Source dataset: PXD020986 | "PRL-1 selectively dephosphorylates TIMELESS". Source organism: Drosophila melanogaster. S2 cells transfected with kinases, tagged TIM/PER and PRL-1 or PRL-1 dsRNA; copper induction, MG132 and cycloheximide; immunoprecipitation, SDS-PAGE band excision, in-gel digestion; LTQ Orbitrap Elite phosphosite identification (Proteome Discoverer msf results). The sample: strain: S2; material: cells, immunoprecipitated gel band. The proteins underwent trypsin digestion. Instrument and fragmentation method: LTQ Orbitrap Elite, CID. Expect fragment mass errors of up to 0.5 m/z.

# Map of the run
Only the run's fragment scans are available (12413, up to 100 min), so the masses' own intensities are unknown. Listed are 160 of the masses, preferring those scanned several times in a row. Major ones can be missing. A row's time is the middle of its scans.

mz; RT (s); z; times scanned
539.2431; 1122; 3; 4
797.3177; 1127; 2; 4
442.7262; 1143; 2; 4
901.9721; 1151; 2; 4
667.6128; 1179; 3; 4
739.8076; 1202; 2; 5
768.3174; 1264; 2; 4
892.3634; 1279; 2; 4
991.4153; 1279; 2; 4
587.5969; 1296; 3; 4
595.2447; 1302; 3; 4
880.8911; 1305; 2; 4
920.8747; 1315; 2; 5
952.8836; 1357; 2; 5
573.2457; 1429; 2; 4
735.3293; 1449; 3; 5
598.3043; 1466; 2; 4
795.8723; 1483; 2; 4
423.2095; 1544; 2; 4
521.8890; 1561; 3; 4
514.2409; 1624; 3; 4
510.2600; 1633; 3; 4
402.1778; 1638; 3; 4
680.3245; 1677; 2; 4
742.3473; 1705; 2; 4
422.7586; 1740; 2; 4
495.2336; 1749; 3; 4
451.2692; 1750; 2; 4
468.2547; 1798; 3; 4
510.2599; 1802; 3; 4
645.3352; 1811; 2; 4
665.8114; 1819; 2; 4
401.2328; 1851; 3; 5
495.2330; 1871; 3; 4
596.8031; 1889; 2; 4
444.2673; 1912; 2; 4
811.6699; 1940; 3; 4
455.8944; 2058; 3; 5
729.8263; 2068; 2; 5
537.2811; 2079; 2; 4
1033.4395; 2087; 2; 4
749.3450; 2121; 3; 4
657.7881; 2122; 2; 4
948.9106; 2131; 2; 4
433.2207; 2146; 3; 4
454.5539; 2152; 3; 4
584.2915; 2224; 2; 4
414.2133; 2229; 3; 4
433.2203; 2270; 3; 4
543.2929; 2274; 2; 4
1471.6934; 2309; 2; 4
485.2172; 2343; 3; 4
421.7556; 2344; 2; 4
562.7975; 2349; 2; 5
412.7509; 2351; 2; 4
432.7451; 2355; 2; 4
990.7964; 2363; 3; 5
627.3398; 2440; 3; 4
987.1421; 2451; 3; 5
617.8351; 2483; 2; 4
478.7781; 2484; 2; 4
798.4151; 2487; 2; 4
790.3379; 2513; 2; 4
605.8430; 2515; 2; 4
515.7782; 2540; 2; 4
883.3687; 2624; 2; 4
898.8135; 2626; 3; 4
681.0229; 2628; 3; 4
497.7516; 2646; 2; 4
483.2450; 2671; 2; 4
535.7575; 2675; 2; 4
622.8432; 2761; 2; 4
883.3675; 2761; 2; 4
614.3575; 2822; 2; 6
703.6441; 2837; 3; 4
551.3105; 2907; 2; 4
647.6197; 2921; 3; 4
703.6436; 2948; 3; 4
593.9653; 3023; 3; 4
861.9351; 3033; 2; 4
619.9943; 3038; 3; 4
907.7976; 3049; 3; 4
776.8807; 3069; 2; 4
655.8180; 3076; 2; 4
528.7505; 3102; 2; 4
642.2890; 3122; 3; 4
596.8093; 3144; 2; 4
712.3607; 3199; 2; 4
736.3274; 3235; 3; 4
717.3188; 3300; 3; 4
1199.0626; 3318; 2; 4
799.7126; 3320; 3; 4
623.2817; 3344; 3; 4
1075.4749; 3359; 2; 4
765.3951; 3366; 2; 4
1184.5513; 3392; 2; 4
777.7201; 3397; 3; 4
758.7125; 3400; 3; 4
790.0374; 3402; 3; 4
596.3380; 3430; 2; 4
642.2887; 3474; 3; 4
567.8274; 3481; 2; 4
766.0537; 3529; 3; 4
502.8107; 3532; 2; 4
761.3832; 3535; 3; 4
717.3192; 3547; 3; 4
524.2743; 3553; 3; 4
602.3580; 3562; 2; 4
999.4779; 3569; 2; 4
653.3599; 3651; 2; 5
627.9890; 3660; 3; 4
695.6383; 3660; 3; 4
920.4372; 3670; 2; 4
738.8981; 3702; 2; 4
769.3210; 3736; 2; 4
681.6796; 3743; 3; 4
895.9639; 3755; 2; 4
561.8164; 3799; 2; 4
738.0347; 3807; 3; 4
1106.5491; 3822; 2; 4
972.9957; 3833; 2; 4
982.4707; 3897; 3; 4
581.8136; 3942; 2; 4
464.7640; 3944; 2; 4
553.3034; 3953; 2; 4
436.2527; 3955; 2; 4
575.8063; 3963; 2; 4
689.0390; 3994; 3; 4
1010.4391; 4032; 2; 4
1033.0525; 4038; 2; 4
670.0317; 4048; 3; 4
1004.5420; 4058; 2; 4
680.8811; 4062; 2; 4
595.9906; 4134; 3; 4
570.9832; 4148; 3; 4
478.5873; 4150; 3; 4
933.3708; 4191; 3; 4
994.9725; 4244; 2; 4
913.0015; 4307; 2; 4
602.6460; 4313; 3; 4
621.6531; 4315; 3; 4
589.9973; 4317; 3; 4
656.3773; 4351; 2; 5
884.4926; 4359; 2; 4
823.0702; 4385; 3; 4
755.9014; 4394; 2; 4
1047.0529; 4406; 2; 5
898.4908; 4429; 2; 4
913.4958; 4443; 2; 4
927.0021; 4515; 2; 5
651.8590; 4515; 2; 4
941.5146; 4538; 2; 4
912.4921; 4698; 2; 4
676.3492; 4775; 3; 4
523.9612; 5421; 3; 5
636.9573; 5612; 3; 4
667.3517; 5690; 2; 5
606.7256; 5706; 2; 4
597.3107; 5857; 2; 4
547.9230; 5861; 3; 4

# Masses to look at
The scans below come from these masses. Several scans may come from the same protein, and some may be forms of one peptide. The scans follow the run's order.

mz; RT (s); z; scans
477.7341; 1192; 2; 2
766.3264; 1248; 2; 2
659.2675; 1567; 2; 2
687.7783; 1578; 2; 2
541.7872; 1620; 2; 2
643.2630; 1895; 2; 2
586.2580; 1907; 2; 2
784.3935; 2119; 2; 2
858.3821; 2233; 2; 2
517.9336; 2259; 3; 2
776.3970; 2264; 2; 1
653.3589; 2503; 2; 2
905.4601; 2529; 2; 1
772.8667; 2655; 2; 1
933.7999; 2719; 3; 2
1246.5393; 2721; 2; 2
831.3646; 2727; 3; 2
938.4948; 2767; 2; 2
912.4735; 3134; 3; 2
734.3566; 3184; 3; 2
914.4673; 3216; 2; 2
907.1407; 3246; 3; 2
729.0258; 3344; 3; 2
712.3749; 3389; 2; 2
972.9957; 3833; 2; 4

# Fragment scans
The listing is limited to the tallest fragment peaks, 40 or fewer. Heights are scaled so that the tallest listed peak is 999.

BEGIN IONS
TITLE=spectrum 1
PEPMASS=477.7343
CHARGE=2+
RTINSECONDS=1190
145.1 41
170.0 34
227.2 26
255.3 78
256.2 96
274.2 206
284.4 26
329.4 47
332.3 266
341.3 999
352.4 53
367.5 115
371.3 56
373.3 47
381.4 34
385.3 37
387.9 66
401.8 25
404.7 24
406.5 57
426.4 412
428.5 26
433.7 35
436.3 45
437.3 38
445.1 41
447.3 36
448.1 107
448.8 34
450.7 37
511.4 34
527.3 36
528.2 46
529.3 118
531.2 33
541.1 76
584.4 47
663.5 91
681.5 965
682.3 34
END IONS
Peak identities: y3 329.4, y4 426.4, y5 527.3, y6 584.4, y7 681.5, y7++ 341.3, b2 145.1, b3 274.2, b4 371.3, b5 428.5, b6 529.3, y7-H2O 663.5, y7-H2O++ 332.3, b3-H2O 256.2, b6-H2O 511.4, y7 M+1 682.3
Proposed sequence: SGEPGTPGPR
ID confidence: firm, 99%
Protein: Viking, isoform A (vkg, Q9VMV5)

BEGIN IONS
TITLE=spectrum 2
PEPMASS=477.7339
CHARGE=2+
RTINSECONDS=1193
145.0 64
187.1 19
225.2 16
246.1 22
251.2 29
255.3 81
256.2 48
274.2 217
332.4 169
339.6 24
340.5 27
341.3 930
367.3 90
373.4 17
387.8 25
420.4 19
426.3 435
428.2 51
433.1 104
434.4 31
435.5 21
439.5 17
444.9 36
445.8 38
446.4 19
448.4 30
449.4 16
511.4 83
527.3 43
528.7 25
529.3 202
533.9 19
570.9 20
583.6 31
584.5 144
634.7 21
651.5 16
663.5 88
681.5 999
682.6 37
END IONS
The same precursor as scan 1 and at about the same time. Recurring here: scan 1's b3, b5, b6, y4, y5, y6, y7 and y7++.
Peak identities: y4 426.3, y5 527.3, y6 584.5, y7 681.5, y7++ 341.3, y9++ 434.4, b2 145.0, b3 274.2, b5 428.2, b6 529.3, y7-H2O++ 332.4, b6-H2O 511.4, a3 246.1, y2-NH3 or y5-H2O++ 255.3, y7 M+1 682.6
Proposed sequence: SGEPGTPGPR
ID confidence: firm, 99%
Protein: Viking, isoform A (vkg, Q9VMV5)

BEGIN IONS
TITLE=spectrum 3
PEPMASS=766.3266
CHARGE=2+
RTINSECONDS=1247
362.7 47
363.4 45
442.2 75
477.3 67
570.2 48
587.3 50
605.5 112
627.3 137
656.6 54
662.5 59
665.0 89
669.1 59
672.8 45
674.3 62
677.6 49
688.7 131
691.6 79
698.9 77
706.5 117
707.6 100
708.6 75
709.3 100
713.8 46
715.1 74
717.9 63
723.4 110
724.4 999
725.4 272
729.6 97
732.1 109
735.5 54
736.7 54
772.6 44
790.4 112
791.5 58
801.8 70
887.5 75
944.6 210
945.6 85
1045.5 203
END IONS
Peak identities: y7 724.4, y7++ 362.7, y9 944.6, y10 1045.5, y7-H2O 706.5, y13-H2O++ 665.0, b8-H2O 790.4, y6 or b7-H2O 627.3, y7 M+1 725.4, b8-H2O M+1 791.5, y9 M+1 945.6
Proposed sequence: GQEGDTGYPGSHGNR
ID confidence: good, 90%
Protein: Viking, isoform A (vkg, Q9VMV5)

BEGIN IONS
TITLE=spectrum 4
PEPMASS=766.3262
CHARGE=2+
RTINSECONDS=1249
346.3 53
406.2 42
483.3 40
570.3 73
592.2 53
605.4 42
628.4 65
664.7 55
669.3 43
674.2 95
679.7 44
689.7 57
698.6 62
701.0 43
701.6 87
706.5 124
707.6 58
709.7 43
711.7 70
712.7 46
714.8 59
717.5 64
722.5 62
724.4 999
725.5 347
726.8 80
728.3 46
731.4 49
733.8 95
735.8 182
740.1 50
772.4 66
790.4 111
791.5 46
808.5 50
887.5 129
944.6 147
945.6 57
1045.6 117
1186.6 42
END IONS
The same precursor as scan 3 and at about the same time. The peaks in common include scan 3's y7, y9 and y10.
Peak identities: y3 346.3, y4 483.3, y7 724.4, y8 887.5, y9 944.6, y10 1045.6, y13++ 674.2, b8 808.5, b12 1186.6, b7-NH3 628.4, b8-H2O 790.4, y7 M+1 725.5, y9 M+1 945.6
Proposed sequence: GQEGDTGYPGSHGNR
ID confidence: firm, 99%
Protein: Viking, isoform A (vkg, Q9VMV5)

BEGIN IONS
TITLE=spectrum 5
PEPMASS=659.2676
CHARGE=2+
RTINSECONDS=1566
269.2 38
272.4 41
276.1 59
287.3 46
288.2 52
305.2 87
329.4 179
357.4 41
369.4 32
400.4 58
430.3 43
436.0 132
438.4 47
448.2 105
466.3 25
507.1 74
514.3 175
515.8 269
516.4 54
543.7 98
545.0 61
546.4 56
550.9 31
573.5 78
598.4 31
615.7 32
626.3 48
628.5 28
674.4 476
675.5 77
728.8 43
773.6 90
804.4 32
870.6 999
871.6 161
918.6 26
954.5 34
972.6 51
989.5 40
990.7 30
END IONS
Peak identities: y2 272.4, y3 329.4, y4 400.4, y5 514.3, y6 674.4, y7 773.6, y8 870.6, y8++ 436.0, y9++ 515.8, y10++ 573.5, b3 288.2, b4 448.2, b7 804.4, b8 918.6, b9 989.5, b4-H2O 430.3, b6-H2O 626.3, b9-NH3 972.6, y6 M+1 675.5, y8 M+1 871.6, b9 M+1 990.7
Proposed sequence: GDDC(+57.02)PVC(+57.02)NAGPR
ID confidence: firm, 99%
Protein: Viking, isoform A (vkg, Q9VMV5)

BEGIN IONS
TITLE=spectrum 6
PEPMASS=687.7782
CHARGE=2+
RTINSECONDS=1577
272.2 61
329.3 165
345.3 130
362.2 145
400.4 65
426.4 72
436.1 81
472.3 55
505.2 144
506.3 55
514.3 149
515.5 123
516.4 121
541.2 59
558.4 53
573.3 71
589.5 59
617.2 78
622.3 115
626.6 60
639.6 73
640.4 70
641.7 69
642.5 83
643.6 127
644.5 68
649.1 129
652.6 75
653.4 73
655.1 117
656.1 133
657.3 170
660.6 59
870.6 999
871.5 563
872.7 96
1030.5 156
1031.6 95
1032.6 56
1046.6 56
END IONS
Against scan 5, this peptide measures about 57.02 Da heavier. The peaks in common include that scan's y2, y3, y4, y5, y8, y8++ and y10++. Shifted by that mass: scan 5's b3 to 345.3, b4 to 505.2, b9 to 1046.6.
Peak identities: y2 272.2, y3 329.3, y4 400.4, y5 514.3, y8 870.6, y8++ 436.1, y9 1030.5, y10++ 573.3, b3 345.3, b4 505.2, b9 1046.6, b4 M+1 506.3, y8 M+1 871.5, y9 M+1 1031.6
Proposed sequence: (+57.02)-GDDC(+57.02)PVC(+57.02)NAGPR
ID confidence: tentative, 55%
Next best: GD(+57.02)DC(+57.02)PVC(+57.02)NAGPR (speculative, 15%)
Too few site-determining ions to place the modification firmly.
Protein: Viking, isoform A (vkg, Q9VMV5), if the peptide is right

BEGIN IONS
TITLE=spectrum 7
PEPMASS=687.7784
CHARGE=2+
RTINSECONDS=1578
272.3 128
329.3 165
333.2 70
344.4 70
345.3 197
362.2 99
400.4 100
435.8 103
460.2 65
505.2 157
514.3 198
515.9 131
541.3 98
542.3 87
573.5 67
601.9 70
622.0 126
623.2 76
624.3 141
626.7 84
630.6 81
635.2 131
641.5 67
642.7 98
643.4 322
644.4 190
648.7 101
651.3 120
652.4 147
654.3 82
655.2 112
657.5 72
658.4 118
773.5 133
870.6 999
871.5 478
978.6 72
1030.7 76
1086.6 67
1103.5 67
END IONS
Compared with scan 5, this peptide measures about 57.02 Da heavier. Shared peaks include that scan's y3, y4, y5, y7, y8, y8++, y9++ and y10++. Moved by the same mass: that scan's b3 to 345.3, b4 to 505.2.
Peak identities: y2 272.3, y3 329.3, y4 400.4, y5 514.3, y7 773.5, y8 870.6, y8++ 435.8, y9 1030.7, y9++ 515.9, y10++ 573.5, b3 345.3, b4 505.2, b10 1103.5, y6-NH3 657.5, y11-H2O++ 622.0, b10-NH3 1086.6, y8 M+1 871.5
Proposed sequence: (+57.02)-GDDC(+57.02)PVC(+57.02)NAGPR
ID confidence: fair, 75%
Next best: GD(+57.02)DC(+57.02)PVC(+57.02)NAGPR (speculative, 10%)
Too few site-determining ions to place the modification firmly.
Protein: Viking, isoform A (vkg, Q9VMV5)

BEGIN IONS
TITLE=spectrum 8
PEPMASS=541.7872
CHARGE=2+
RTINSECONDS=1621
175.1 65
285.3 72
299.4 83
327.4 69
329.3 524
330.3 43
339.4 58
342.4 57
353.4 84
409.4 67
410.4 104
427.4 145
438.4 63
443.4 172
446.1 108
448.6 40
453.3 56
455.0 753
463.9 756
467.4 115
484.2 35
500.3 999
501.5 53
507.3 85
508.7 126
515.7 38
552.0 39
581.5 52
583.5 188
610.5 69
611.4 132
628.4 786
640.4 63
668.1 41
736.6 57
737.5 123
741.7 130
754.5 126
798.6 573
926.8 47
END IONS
Peak identities: y1 175.1, y3 329.3, y4 443.4, y5 500.3, y6 628.4, y7 741.7, y8 798.6, y9 926.8, y9++ 463.9, b3 285.3, b4 342.4, b6 583.5, b7 640.4, b8 754.5, y6-NH3 611.4, b5-NH3 438.4, b8-H2O 736.6, b8-NH3 737.5, a5 427.4, y5 M+1 501.5
Proposed sequence: GVQGLQGNPGR
ID confidence: firm, 99%
Protein: Viking, isoform A (vkg, Q9VMV5)

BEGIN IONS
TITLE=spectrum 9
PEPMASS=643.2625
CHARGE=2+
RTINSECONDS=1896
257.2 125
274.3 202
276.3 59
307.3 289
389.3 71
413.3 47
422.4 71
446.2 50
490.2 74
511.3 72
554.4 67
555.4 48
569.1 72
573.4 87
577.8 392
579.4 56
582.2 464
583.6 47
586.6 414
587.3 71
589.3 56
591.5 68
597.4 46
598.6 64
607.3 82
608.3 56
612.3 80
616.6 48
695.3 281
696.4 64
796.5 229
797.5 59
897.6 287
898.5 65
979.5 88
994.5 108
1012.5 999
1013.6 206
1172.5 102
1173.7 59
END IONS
Peak identities: y2 307.3, y3 422.4, y4 582.2, y5 695.3, y6 796.5, y7 897.6, y8 1012.5, y9 1172.5, y9++ 586.6, b2 274.3, b3 389.3, b4 490.2, b5 591.5, b8 979.5, y8-H2O 994.5, y9-H2O++ 577.8, b2-NH3 257.2, b5-H2O 573.4, y5 M+1 696.4, y6 M+1 797.5, y7 M+1 898.5, y8 M+1 1013.6
Proposed sequence: IC(+57.02)N(+0.98)TTLC(+57.02)DC(+57.02)K
ID confidence: firm, 99%
Protein: Viking, isoform A (vkg, Q9VMV5)

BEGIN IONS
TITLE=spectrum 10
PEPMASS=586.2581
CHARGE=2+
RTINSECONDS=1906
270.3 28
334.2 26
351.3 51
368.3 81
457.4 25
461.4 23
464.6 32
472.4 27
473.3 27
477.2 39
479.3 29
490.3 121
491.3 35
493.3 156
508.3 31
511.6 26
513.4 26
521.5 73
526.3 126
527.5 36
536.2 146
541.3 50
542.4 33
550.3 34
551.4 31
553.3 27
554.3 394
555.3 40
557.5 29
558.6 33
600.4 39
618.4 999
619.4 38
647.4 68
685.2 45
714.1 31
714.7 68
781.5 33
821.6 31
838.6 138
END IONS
Peak identities: y3 351.3, y5 521.5, y6 618.4, y7 781.5, y8 838.6, y9++ 493.3, b5 554.3, b5-H2O 536.2, a5 526.3, b5 M+1 555.3, y6 M+1 619.4
Proposed sequence: GEM(+15.99)GYPGIM(+15.99)GK
ID confidence: firm, 99%
Protein: Viking, isoform A (vkg, Q9VMV5)

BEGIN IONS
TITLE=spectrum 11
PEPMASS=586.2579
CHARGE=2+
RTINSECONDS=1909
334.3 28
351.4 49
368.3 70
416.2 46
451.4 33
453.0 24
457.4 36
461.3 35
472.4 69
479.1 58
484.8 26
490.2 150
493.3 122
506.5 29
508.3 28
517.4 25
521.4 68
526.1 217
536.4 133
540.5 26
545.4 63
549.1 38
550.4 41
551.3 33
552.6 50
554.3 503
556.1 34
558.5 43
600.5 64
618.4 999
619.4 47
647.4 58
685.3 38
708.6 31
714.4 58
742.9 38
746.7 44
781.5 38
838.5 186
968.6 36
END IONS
Same precursor as scan 10 and at about the same time. Recurring here: that scan's b5, y3, y5, y6, y7, y8 and y9++.
Peak identities: y3 351.4, y5 521.4, y6 618.4, y7 781.5, y8 838.5, y9++ 493.3, b5 554.3, y6-H2O 600.5, b5-H2O 536.4, y6 M+1 619.4
Proposed sequence: GEM(+15.99)GYPGIM(+15.99)GK
ID confidence: firm, 99%
Protein: Viking, isoform A (vkg, Q9VMV5)

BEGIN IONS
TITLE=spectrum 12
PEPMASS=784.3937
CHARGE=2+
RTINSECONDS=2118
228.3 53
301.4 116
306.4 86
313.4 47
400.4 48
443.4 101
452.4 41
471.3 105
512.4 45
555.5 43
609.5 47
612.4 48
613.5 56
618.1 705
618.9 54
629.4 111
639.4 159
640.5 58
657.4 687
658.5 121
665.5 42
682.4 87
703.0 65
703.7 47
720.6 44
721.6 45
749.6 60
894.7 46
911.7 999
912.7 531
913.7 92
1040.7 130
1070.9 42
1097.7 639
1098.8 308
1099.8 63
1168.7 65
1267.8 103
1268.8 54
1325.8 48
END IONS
Peak identities: y3 301.4, y4 400.4, y6 613.5, y9 911.7, y10 1040.7, y11 1097.7, y12++ 618.1, b4 471.3, b6 657.4, b11 1168.7, b12 1267.8, y9-NH3 894.7, y13-H2O++ 665.5, b6-H2O 639.4, a3 306.4, a4 443.4, a6 629.4, b6-H2O M+1 640.5, b6 M+1 658.5, y9 M+1 912.7, y11 M+1 1098.8, b12 M+1 1268.8
Proposed sequence: YGLHGEP(+15.99)GQNVVGPK
ID confidence: fair, 65%
Protein: Viking, isoform A (vkg, Q9VMV5), if the peptide is right

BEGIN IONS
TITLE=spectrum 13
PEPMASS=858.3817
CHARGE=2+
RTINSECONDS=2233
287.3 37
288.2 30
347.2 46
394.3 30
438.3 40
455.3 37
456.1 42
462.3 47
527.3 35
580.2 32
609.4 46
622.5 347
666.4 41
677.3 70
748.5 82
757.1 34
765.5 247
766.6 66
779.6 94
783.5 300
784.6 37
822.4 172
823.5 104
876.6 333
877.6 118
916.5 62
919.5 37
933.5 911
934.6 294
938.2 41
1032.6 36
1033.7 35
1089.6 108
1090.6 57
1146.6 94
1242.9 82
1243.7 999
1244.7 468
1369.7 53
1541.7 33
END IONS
Peak identities: y3 347.2, y4 462.3, y7 779.6, y8 876.6, y9 933.5, y11 1089.6, y12 1146.6, y13 1243.7, y13++ 622.5, b3 288.2, b9 783.5, b15 1369.7, b17 1541.7, y9-NH3 916.5, b5-H2O 455.3, b5-NH3 456.1, b10-H2O 822.4, b11-H2O 919.5, b9-H2O or y16++ 765.5, b9 M+1 784.6, y8 M+1 877.6, y9 M+1 934.6, y13 M+1 1244.7
Proposed sequence: GETGQPGGVGPP(+15.99)GFDGDR
ID confidence: fair, 70%
Protein: Viking, isoform A (vkg, Q9VMV5), if the peptide is right

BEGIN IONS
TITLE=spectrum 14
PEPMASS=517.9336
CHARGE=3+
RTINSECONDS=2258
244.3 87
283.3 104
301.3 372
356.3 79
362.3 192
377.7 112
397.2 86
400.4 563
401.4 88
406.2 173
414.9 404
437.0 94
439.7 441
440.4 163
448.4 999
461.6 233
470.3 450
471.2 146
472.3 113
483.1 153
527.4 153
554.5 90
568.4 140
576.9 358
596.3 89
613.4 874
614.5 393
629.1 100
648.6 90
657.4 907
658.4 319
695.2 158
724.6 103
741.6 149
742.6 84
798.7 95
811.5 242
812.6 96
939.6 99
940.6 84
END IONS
Peak identities: y2 244.3, y3 301.3, y4 400.4, y6 613.4, y7 741.6, y8 798.7, y9++ 448.4, y14++ 695.2, b6 657.4, b7++ 377.7, b8 811.5, b8++ 406.2, b9 939.6, b9++ 470.3, b10++ 527.4, b11++ 576.9, y3-H2O 283.3, y4 M+1 401.4, y6 M+1 614.5, b6 M+1 658.4, y7 M+1 742.6, b8 M+1 812.6
Proposed sequence: YGLHGEPGQNVVGPK
ID confidence: firm, 99%
Protein: Viking, isoform A (vkg, Q9VMV5)

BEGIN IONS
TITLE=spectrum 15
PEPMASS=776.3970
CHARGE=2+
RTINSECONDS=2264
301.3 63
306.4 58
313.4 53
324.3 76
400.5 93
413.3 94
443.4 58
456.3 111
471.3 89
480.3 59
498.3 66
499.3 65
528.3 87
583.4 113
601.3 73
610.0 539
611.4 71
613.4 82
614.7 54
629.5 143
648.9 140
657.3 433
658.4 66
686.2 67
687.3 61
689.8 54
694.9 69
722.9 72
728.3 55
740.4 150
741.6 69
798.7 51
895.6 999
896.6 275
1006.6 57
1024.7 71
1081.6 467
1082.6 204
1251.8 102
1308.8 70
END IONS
The same neutral mass as scan 14, at another charge and at about the same time. The peaks in common include that scan's b6, y3, y4, y6 and y8.
Peak identities: y3 301.3, y4 400.5, y6 613.4, y8 798.7, y9 895.6, y10 1024.7, y11 1081.6, y12++ 610.0, b4 471.3, b5 528.3, b6 657.3, b12 1251.8, b13 1308.8, y10-H2O 1006.6, a3 306.4, a4 443.4, a6 629.5, b6 M+1 658.4, y9 M+1 896.6, y11 M+1 1082.6
Proposed sequence: YGLHGEPGQNVVGPK
ID confidence: firm, 99%
Protein: Viking, isoform A (vkg, Q9VMV5)

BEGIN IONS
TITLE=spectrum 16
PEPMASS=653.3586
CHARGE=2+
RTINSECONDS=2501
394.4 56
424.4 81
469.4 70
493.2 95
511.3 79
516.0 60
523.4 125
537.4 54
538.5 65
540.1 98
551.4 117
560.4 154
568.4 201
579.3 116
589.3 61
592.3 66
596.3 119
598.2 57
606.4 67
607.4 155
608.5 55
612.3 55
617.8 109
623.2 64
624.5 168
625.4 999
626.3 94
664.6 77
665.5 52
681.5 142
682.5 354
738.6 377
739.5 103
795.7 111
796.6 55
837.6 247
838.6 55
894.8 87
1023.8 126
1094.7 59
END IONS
Peak identities: y7 625.4, y8 738.6, y9 837.6, y11 1023.8, y12 1094.7, y13++ 596.3, b5 469.4, b6 568.4, b7 681.5, b6-NH3 551.4, y7 M+1 626.3, y8 M+1 739.5, y9 M+1 838.6
Proposed sequence: (+57.02)-GPAGEVIPGPVGAK
ID confidence: speculative, 35%
Protein: Viking, isoform A (vkg, Q9VMV5), if the peptide is right

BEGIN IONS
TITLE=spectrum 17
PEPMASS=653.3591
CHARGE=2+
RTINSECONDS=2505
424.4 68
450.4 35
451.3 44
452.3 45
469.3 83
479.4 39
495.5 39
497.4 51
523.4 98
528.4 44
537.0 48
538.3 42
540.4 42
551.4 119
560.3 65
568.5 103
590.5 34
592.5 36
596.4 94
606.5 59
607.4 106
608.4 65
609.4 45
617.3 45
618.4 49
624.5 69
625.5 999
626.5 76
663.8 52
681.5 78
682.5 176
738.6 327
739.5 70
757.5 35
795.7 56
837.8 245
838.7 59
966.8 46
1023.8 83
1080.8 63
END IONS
Peak identities: y6 528.4, y7 625.5, y8 738.6, y9 837.8, y10 966.8, y11 1023.8, y13++ 596.4, b5 469.3, b6 568.5, b7 681.5, y7-H2O 607.4, b5-H2O 451.3, b6-NH3 551.4, a6 540.4, y7 M+1 626.5, y8 M+1 739.5, y9 M+1 838.7
Proposed sequence: (+57.02)-GPAGEVIPGPVGAK
ID confidence: tentative, 50%
Next best: GPAGE(+57.02)VIPGPVGAK (speculative, 20%)
Too few site-determining ions to place the modification firmly.
Protein: Viking, isoform A (vkg, Q9VMV5), if the peptide is right

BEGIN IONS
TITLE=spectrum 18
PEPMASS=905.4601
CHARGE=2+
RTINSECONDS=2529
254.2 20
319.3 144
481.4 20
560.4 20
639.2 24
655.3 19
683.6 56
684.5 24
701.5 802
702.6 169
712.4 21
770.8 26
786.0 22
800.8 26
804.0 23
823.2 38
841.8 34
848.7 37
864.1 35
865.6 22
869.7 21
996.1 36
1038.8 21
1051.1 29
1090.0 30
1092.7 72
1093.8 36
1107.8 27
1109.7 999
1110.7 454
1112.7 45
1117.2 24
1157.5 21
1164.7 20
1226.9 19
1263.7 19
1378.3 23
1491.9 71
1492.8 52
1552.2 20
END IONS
Peak identities: y3 319.3, y7 701.5, b5 481.4, b12 1109.7, b14 1263.7, b16 1491.9, y7-H2O 683.6, b12-NH3 1092.7, y7 M+1 702.6, b12-NH3 M+1 1093.8, b12 M+1 1110.7, b16 M+1 1492.8
Proposed sequence: RGPIGLAGQSGDPGLN(+0.98)GSR
ID confidence: tentative, 60%
Protein: Viking, isoform A (vkg, Q9VMV5), if the peptide is right

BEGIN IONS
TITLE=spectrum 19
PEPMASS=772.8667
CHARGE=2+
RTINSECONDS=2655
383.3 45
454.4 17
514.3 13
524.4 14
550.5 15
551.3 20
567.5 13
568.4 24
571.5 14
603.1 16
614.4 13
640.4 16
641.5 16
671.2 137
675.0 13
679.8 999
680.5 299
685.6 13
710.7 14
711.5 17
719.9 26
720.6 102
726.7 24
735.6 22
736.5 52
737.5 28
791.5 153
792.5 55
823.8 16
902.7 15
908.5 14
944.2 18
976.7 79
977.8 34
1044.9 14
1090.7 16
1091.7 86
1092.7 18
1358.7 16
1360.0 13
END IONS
Peak identities: y7 791.5, y9 976.7, y10 1091.7, y13++ 679.8, y13-H2O++ 671.2, y14-H2O++ 735.6, b8-H2O 736.5, a8 726.7, y7 M+1 792.5, y9 M+1 977.8, y10 M+1 1092.7
Proposed sequence: GEPGLN(+0.98)GQPGLEGYR
ID confidence: fair, 65%
Next best: GEPGLNGQ(+0.98)PGLEGYR (speculative, 30%)
Too few site-determining ions to place the modification firmly.
Protein: Viking, isoform A (vkg, Q9VMV5)

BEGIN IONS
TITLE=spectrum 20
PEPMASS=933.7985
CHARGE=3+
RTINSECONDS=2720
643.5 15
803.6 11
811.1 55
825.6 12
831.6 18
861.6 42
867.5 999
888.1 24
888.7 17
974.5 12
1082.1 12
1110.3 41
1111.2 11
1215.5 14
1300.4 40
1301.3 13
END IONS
Peak identities: y18++ 888.1, y23++ 1110.3, y27++ 1300.4, y27+++ 867.5
Proposed sequence: SLP(+15.99)GPIGSQGDIGPP(+15.99)GEQGPP(+15.99)GLP(+15.99)GKP(+15.99)GR
ID confidence: speculative, 30%
Protein: Viking, isoform A (vkg, Q9VMV5), if the peptide is right

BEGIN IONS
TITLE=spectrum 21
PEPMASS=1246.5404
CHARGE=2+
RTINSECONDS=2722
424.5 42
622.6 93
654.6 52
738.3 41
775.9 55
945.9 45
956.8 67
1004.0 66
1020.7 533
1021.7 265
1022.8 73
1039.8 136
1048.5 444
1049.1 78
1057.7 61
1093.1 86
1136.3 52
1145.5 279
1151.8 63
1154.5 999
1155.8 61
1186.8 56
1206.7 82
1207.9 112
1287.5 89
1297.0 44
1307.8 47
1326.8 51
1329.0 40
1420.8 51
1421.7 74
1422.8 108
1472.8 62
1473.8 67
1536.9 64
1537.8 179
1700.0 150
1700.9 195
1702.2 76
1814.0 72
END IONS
Peak identities: y6 622.6, y10 1020.7, y12 1206.7, y13 1307.8, y13++ 654.6, y14 1421.7, y15 1536.9, y16 1700.0, b9 956.8, b14 1472.8, b13-NH3 1326.8, y10 M+1 1021.7, b14 M+1 1473.8, y16 M+1 1700.9
Proposed sequence: GEPNPGQIYDNTGEPGEDGYTGPK
ID confidence: good, 90%
Protein: Viking, isoform A (vkg, Q9VMV5)

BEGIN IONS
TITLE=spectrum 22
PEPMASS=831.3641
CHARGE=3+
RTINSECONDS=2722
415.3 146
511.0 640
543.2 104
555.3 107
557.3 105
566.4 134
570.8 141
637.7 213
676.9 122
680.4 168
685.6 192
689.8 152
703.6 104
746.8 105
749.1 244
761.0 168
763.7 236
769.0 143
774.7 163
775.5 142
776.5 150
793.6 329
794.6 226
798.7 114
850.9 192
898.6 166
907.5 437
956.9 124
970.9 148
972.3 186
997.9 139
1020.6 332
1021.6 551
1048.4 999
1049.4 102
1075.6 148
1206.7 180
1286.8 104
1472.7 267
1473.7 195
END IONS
Same neutral mass as scan 21, in a different charge state and at about the same time. Shared peaks include scan 21's b14, y10 and y12.
Peak identities: y10 1020.6, y10++ 511.0, y12 1206.7, y15++ 769.0, y18++ 970.9, y20++ 1048.4, b7 680.4, b8 793.6, b12 1286.8, b14 1472.7, b15-H2O++ or b8-NH3 776.5, b14 M+1 1473.7
Proposed sequence: GEPNPGQIYDNTGEPGEDGYTGPK
ID confidence: good, 90%
Protein: Viking, isoform A (vkg, Q9VMV5)

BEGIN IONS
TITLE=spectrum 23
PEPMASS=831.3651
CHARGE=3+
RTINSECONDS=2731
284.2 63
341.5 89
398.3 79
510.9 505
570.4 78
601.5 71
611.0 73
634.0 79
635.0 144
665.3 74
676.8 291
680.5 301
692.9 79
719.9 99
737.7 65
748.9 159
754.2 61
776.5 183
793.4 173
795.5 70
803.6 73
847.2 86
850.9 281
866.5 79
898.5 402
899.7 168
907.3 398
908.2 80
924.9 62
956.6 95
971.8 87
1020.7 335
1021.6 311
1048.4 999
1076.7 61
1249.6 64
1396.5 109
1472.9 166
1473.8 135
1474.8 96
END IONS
Same precursor as scan 22 and at about the same time. The peaks in common include scan 22's b7, b8, b14, y10, y10++ and y20++.
Peak identities: y7 737.7, y8 866.5, y10 1020.7, y10++ 510.9, y17++ 907.3, y20++ 1048.4, b3 284.2, b4 398.3, b7 680.5, b8 793.4, b9 956.6, b14 1472.9, b12-H2O++ 635.0, b8-NH3 or b15-H2O++ 776.5, b14 M+1 1473.8
Proposed sequence: GEPNPGQIYDNTGEPGEDGYTGPK
ID confidence: good, 90%
Protein: Viking, isoform A (vkg, Q9VMV5)

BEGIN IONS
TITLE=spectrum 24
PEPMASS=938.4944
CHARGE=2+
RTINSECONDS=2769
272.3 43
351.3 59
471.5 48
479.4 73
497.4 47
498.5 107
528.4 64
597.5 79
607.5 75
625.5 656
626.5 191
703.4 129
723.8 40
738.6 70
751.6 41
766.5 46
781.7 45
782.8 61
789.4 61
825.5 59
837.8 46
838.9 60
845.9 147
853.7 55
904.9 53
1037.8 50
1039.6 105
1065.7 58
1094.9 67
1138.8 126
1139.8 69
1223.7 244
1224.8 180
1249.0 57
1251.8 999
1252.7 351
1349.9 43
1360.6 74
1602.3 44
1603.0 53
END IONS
Peak identities: y5 471.5, y6 528.4, y7 625.5, y8 738.6, y9 837.8, y12 1094.9, y14 1249.0, y15++ 703.4, y18++ 845.9, b8 782.8, b9 853.7, b11 1039.6, b12 1138.8, b13 1251.8, y7-H2O 607.5, y16-H2O++ 751.6, a3 272.3, a9 825.5, a13 1223.7, y7 M+1 626.5, b12 M+1 1139.8, b13 M+1 1252.7
Proposed sequence: GEIGDRGPAGEVIPGPVGAK
ID confidence: firm, 99%
Protein: Viking, isoform A (vkg, Q9VMV5)

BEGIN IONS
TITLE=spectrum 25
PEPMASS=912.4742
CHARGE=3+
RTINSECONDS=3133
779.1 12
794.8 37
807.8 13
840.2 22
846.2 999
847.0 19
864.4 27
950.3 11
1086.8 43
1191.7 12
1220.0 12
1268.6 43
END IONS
Peak identities: y18++ 864.4, y25+++ 794.8, y27++ 1268.6, y27+++ 846.2
Proposed sequence: SLPGPIGSQGDIGPP(+15.99)GEQGPPGLPGKPGR
ID confidence: speculative, 10%
Next best: SLPGPIGSQGDIGPPGEQGPP(+15.99)GLPGKPGR (speculative, 10%); SLPGPIGSQGDIGPPGEQGPPGLP(+15.99)GKPGR (speculative, 10%); SLPGPIGSQGDIGPPGEQGPPGLPGKP(+15.99)GR (speculative, 10%)
Too few site-determining ions to place the modification firmly.
Protein: Viking, isoform A (vkg, Q9VMV5), if the peptide is right

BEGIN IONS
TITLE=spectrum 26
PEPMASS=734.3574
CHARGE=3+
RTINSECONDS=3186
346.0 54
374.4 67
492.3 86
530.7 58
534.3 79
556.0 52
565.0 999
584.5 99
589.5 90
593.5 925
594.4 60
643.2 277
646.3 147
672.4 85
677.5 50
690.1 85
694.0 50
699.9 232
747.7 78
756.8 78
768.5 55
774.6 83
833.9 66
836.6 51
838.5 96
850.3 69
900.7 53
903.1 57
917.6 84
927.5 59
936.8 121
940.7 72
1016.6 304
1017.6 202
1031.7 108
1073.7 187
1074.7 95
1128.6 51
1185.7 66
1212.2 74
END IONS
Peak identities: y4 492.3, y5 589.5, y6 646.3, y7 774.6, y10 1031.7, y11 1128.6, y11++ 565.0, y12 1185.7, y12++ 593.5, y13++ 643.2, y15++ 756.8, b9 917.6, b11 1073.7, b20++ 940.7, y11-H2O++ 556.0, y12-H2O++ 584.5, y15-H2O++ 747.7, b7-H2O 672.4, b19-H2O++ 903.1, b11 M+1 1074.7
Proposed sequence: GLP(+15.99)GEGYNIVGPP(+15.99)GSQGPP(+15.99)GFR
ID confidence: speculative, 35%
Protein: Viking, isoform A (vkg, Q9VMV5), if the peptide is right

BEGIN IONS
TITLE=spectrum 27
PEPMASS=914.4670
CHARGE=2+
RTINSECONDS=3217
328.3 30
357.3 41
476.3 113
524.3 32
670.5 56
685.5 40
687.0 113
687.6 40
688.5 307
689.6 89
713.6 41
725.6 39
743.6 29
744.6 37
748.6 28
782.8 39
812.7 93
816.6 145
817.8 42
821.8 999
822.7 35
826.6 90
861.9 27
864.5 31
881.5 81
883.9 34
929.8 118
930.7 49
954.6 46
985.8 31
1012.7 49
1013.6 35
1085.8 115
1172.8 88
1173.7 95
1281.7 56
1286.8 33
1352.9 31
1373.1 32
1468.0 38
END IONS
Peak identities: y4 476.3, y6 688.5, y7 816.6, y8 929.8, y10 1085.8, y11 1172.8, y13++ 687.0, y14++ 744.6, y16++ 821.8, b8 743.6, b11 1012.7, b14 1352.9, b15 1468.0, y6-H2O 670.5, y16-H2O++ 812.7, b8-H2O 725.6, b10-H2O 881.5, y6 M+1 689.6, y7 M+1 817.8, y8 M+1 930.7, b11 M+1 1013.6
Proposed sequence: GEPGDSLSGVLKPDDTLK
ID confidence: firm, 99%
Protein: Viking, isoform A (vkg, Q9VMV5)

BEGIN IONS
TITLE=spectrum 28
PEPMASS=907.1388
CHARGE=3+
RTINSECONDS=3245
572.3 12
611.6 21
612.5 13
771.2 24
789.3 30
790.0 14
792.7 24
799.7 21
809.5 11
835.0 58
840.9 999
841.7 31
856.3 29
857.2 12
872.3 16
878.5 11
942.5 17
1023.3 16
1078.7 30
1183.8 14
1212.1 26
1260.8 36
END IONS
Peak identities: y6 611.6, y16++ 771.2, y17++ 799.7, y18++ 856.3, y25+++ 789.3, y26++ 1212.1, y27+++ 840.9
Proposed sequence: SLPGPIGSQGDIGPPGEQGPPGLPGKPGR
ID confidence: good, 90%
Protein: Viking, isoform A (vkg, Q9VMV5)

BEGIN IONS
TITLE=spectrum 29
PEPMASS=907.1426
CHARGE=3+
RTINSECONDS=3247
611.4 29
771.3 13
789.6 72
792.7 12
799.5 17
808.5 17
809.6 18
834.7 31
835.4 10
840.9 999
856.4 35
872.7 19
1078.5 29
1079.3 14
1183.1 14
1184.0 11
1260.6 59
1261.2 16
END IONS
Same precursor as scan 28 and at about the same time. Recurring here: scan 28's y6, y18++ and y27+++.
Peak identities: y6 611.4, y18++ 856.4, y23++ 1078.5, y27++ 1260.6, y27+++ 840.9
Proposed sequence: SLPGPIGSQGDIGPPGEQGPPGLPGKPGR
ID confidence: good, 90%
Protein: Viking, isoform A (vkg, Q9VMV5)

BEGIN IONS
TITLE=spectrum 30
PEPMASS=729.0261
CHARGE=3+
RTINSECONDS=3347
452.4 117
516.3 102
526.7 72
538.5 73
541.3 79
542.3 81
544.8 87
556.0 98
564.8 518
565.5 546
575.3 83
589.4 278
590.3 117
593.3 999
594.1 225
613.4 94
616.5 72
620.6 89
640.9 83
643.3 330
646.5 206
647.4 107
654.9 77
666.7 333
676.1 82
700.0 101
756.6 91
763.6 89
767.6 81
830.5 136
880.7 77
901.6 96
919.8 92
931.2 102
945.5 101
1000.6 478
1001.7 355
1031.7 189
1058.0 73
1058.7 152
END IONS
Peak identities: y5 589.4, y6 646.5, y10 1031.7, y10++ 516.3, y11++ 564.8, y12++ 593.3, y13++ 643.3, y15++ 756.6, y18++ 931.2, b9 901.6, b10 1000.6, y11-H2O++ 556.0, y5 M+1 590.3, y6 M+1 647.4, b10 M+1 1001.7
Proposed sequence: GLPGEGYNIVGPP(+15.99)GSQGPP(+15.99)GFR
ID confidence: speculative, 35%
Protein: Viking, isoform A (vkg, Q9VMV5), if the peptide is right

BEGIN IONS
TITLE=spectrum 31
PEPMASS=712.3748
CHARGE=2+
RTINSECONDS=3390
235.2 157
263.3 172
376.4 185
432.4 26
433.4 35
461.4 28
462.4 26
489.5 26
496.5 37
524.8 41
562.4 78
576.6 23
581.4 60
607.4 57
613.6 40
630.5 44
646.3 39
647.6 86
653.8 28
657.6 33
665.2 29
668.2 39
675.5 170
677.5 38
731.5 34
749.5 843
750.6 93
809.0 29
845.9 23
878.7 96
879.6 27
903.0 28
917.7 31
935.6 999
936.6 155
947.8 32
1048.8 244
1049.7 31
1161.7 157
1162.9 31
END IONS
Peak identities: y4 432.4, y7 749.5, y8 878.7, y9 935.6, y10 1048.8, y11 1161.7, y11++ 581.4, b2 263.3, b3 376.4, b4 489.5, b6 675.5, y7-H2O 731.5, b6-H2O 657.6, a2 235.2, a4 461.4, a6 647.6, y7 M+1 750.6, y8 M+1 879.6, y9 M+1 936.6, y10 M+1 1049.7, y11 M+1 1162.9
Proposed sequence: VYLIGEPGYDGIK
ID confidence: firm, 99%
Protein: Viking, isoform A (vkg, Q9VMV5)

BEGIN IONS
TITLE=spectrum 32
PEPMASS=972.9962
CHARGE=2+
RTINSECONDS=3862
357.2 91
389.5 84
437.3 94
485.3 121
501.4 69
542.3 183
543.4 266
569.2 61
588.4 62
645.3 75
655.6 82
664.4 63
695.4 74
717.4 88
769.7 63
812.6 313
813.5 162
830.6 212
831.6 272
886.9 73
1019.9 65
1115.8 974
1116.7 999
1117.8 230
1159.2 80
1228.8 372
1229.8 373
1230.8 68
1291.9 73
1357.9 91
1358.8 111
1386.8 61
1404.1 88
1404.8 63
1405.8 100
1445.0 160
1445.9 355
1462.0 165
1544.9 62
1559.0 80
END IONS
Peak identities: y5 485.3, y6 542.3, y7 655.6, y11 1115.8, y12 1228.8, y13 1357.9, y14 1445.0, b6 501.4, b7 588.4, b8 717.4, b9 830.6, b14 1404.1, b9-H2O 812.6, b14-NH3 1386.8, b9-H2O M+1 813.5
Proposed sequence: GDTGAVSELPYSLIGPP(+15.99)GAK
ID confidence: speculative, 35%
Protein: Viking, isoform A (vkg, Q9VMV5), if the peptide is right

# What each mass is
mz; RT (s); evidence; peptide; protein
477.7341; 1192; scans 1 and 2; SGEPGTPGPR; vkg
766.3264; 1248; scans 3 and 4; GQEGDTGYPGSHGNR; vkg
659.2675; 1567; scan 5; GDDC(+57.02)PVC(+57.02)NAGPR; vkg
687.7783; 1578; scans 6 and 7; (+57.02)-GDDC(+57.02)PVC(+57.02)NAGPR (site uncertain); vkg
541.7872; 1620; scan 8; GVQGLQGNPGR; vkg
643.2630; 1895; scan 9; IC(+57.02)N(+0.98)TTLC(+57.02)DC(+57.02)K; vkg
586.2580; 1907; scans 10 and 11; GEM(+15.99)GYPGIM(+15.99)GK; vkg
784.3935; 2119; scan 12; YGLHGEP(+15.99)GQNVVGPK (uncertain); vkg, if the peptide is right
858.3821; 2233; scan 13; GETGQPGGVGPP(+15.99)GFDGDR (uncertain); vkg, if the peptide is right
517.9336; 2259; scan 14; YGLHGEPGQNVVGPK; vkg
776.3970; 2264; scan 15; YGLHGEPGQNVVGPK; vkg
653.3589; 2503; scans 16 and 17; (+57.02)-GPAGEVIPGPVGAK (only a guess); vkg, if the peptide is right
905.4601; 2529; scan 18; RGPIGLAGQSGDPGLN(+0.98)GSR (uncertain); vkg, if the peptide is right
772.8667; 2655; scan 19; GEPGLN(+0.98)GQPGLEGYR (site uncertain); vkg
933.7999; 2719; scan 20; SLP(+15.99)GPIGSQGDIGPP(+15.99)GEQGPP(+15.99)GLP(+15.99)GKP(+15.99)GR (only a guess); vkg, if the peptide is right
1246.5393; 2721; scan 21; GEPNPGQIYDNTGEPGEDGYTGPK; vkg
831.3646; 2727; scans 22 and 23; GEPNPGQIYDNTGEPGEDGYTGPK; vkg
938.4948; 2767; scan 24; GEIGDRGPAGEVIPGPVGAK; vkg
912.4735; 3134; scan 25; SLPGPIGSQGDIGPP(+15.99)GEQGPPGLPGKPGR (only a guess); vkg, if the peptide is right
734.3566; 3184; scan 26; GLP(+15.99)GEGYNIVGPP(+15.99)GSQGPP(+15.99)GFR (only a guess); vkg, if the peptide is right
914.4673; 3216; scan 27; GEPGDSLSGVLKPDDTLK; vkg
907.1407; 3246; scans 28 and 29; SLPGPIGSQGDIGPPGEQGPPGLPGKPGR; vkg
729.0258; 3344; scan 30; GLPGEGYNIVGPP(+15.99)GSQGPP(+15.99)GFR (only a guess); vkg, if the peptide is right
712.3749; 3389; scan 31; VYLIGEPGYDGIK; vkg
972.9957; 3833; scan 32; GDTGAVSELPYSLIGPP(+15.99)GAK (only a guess); vkg, if the peptide is right

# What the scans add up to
- Scans 1, 2, 3, 4, 5, 7, 8, 9, 10, 11, 14, 15, 19, 21, 22, 23, 24, 27, 28, 29 and 31: 13 peptides of Viking, isoform A (vkg, Q9VMV5). These scans cover residues 32-41, 99-119, 235-252, 358-386, 440-469, 525-536, 540-554, 564-574, 682-694, 710-733 and 749-768 of its 1940 residues. Scans 6, 12, 13, 16, 17, 18, 20, 25, 26, 30 and 32 may belong here too.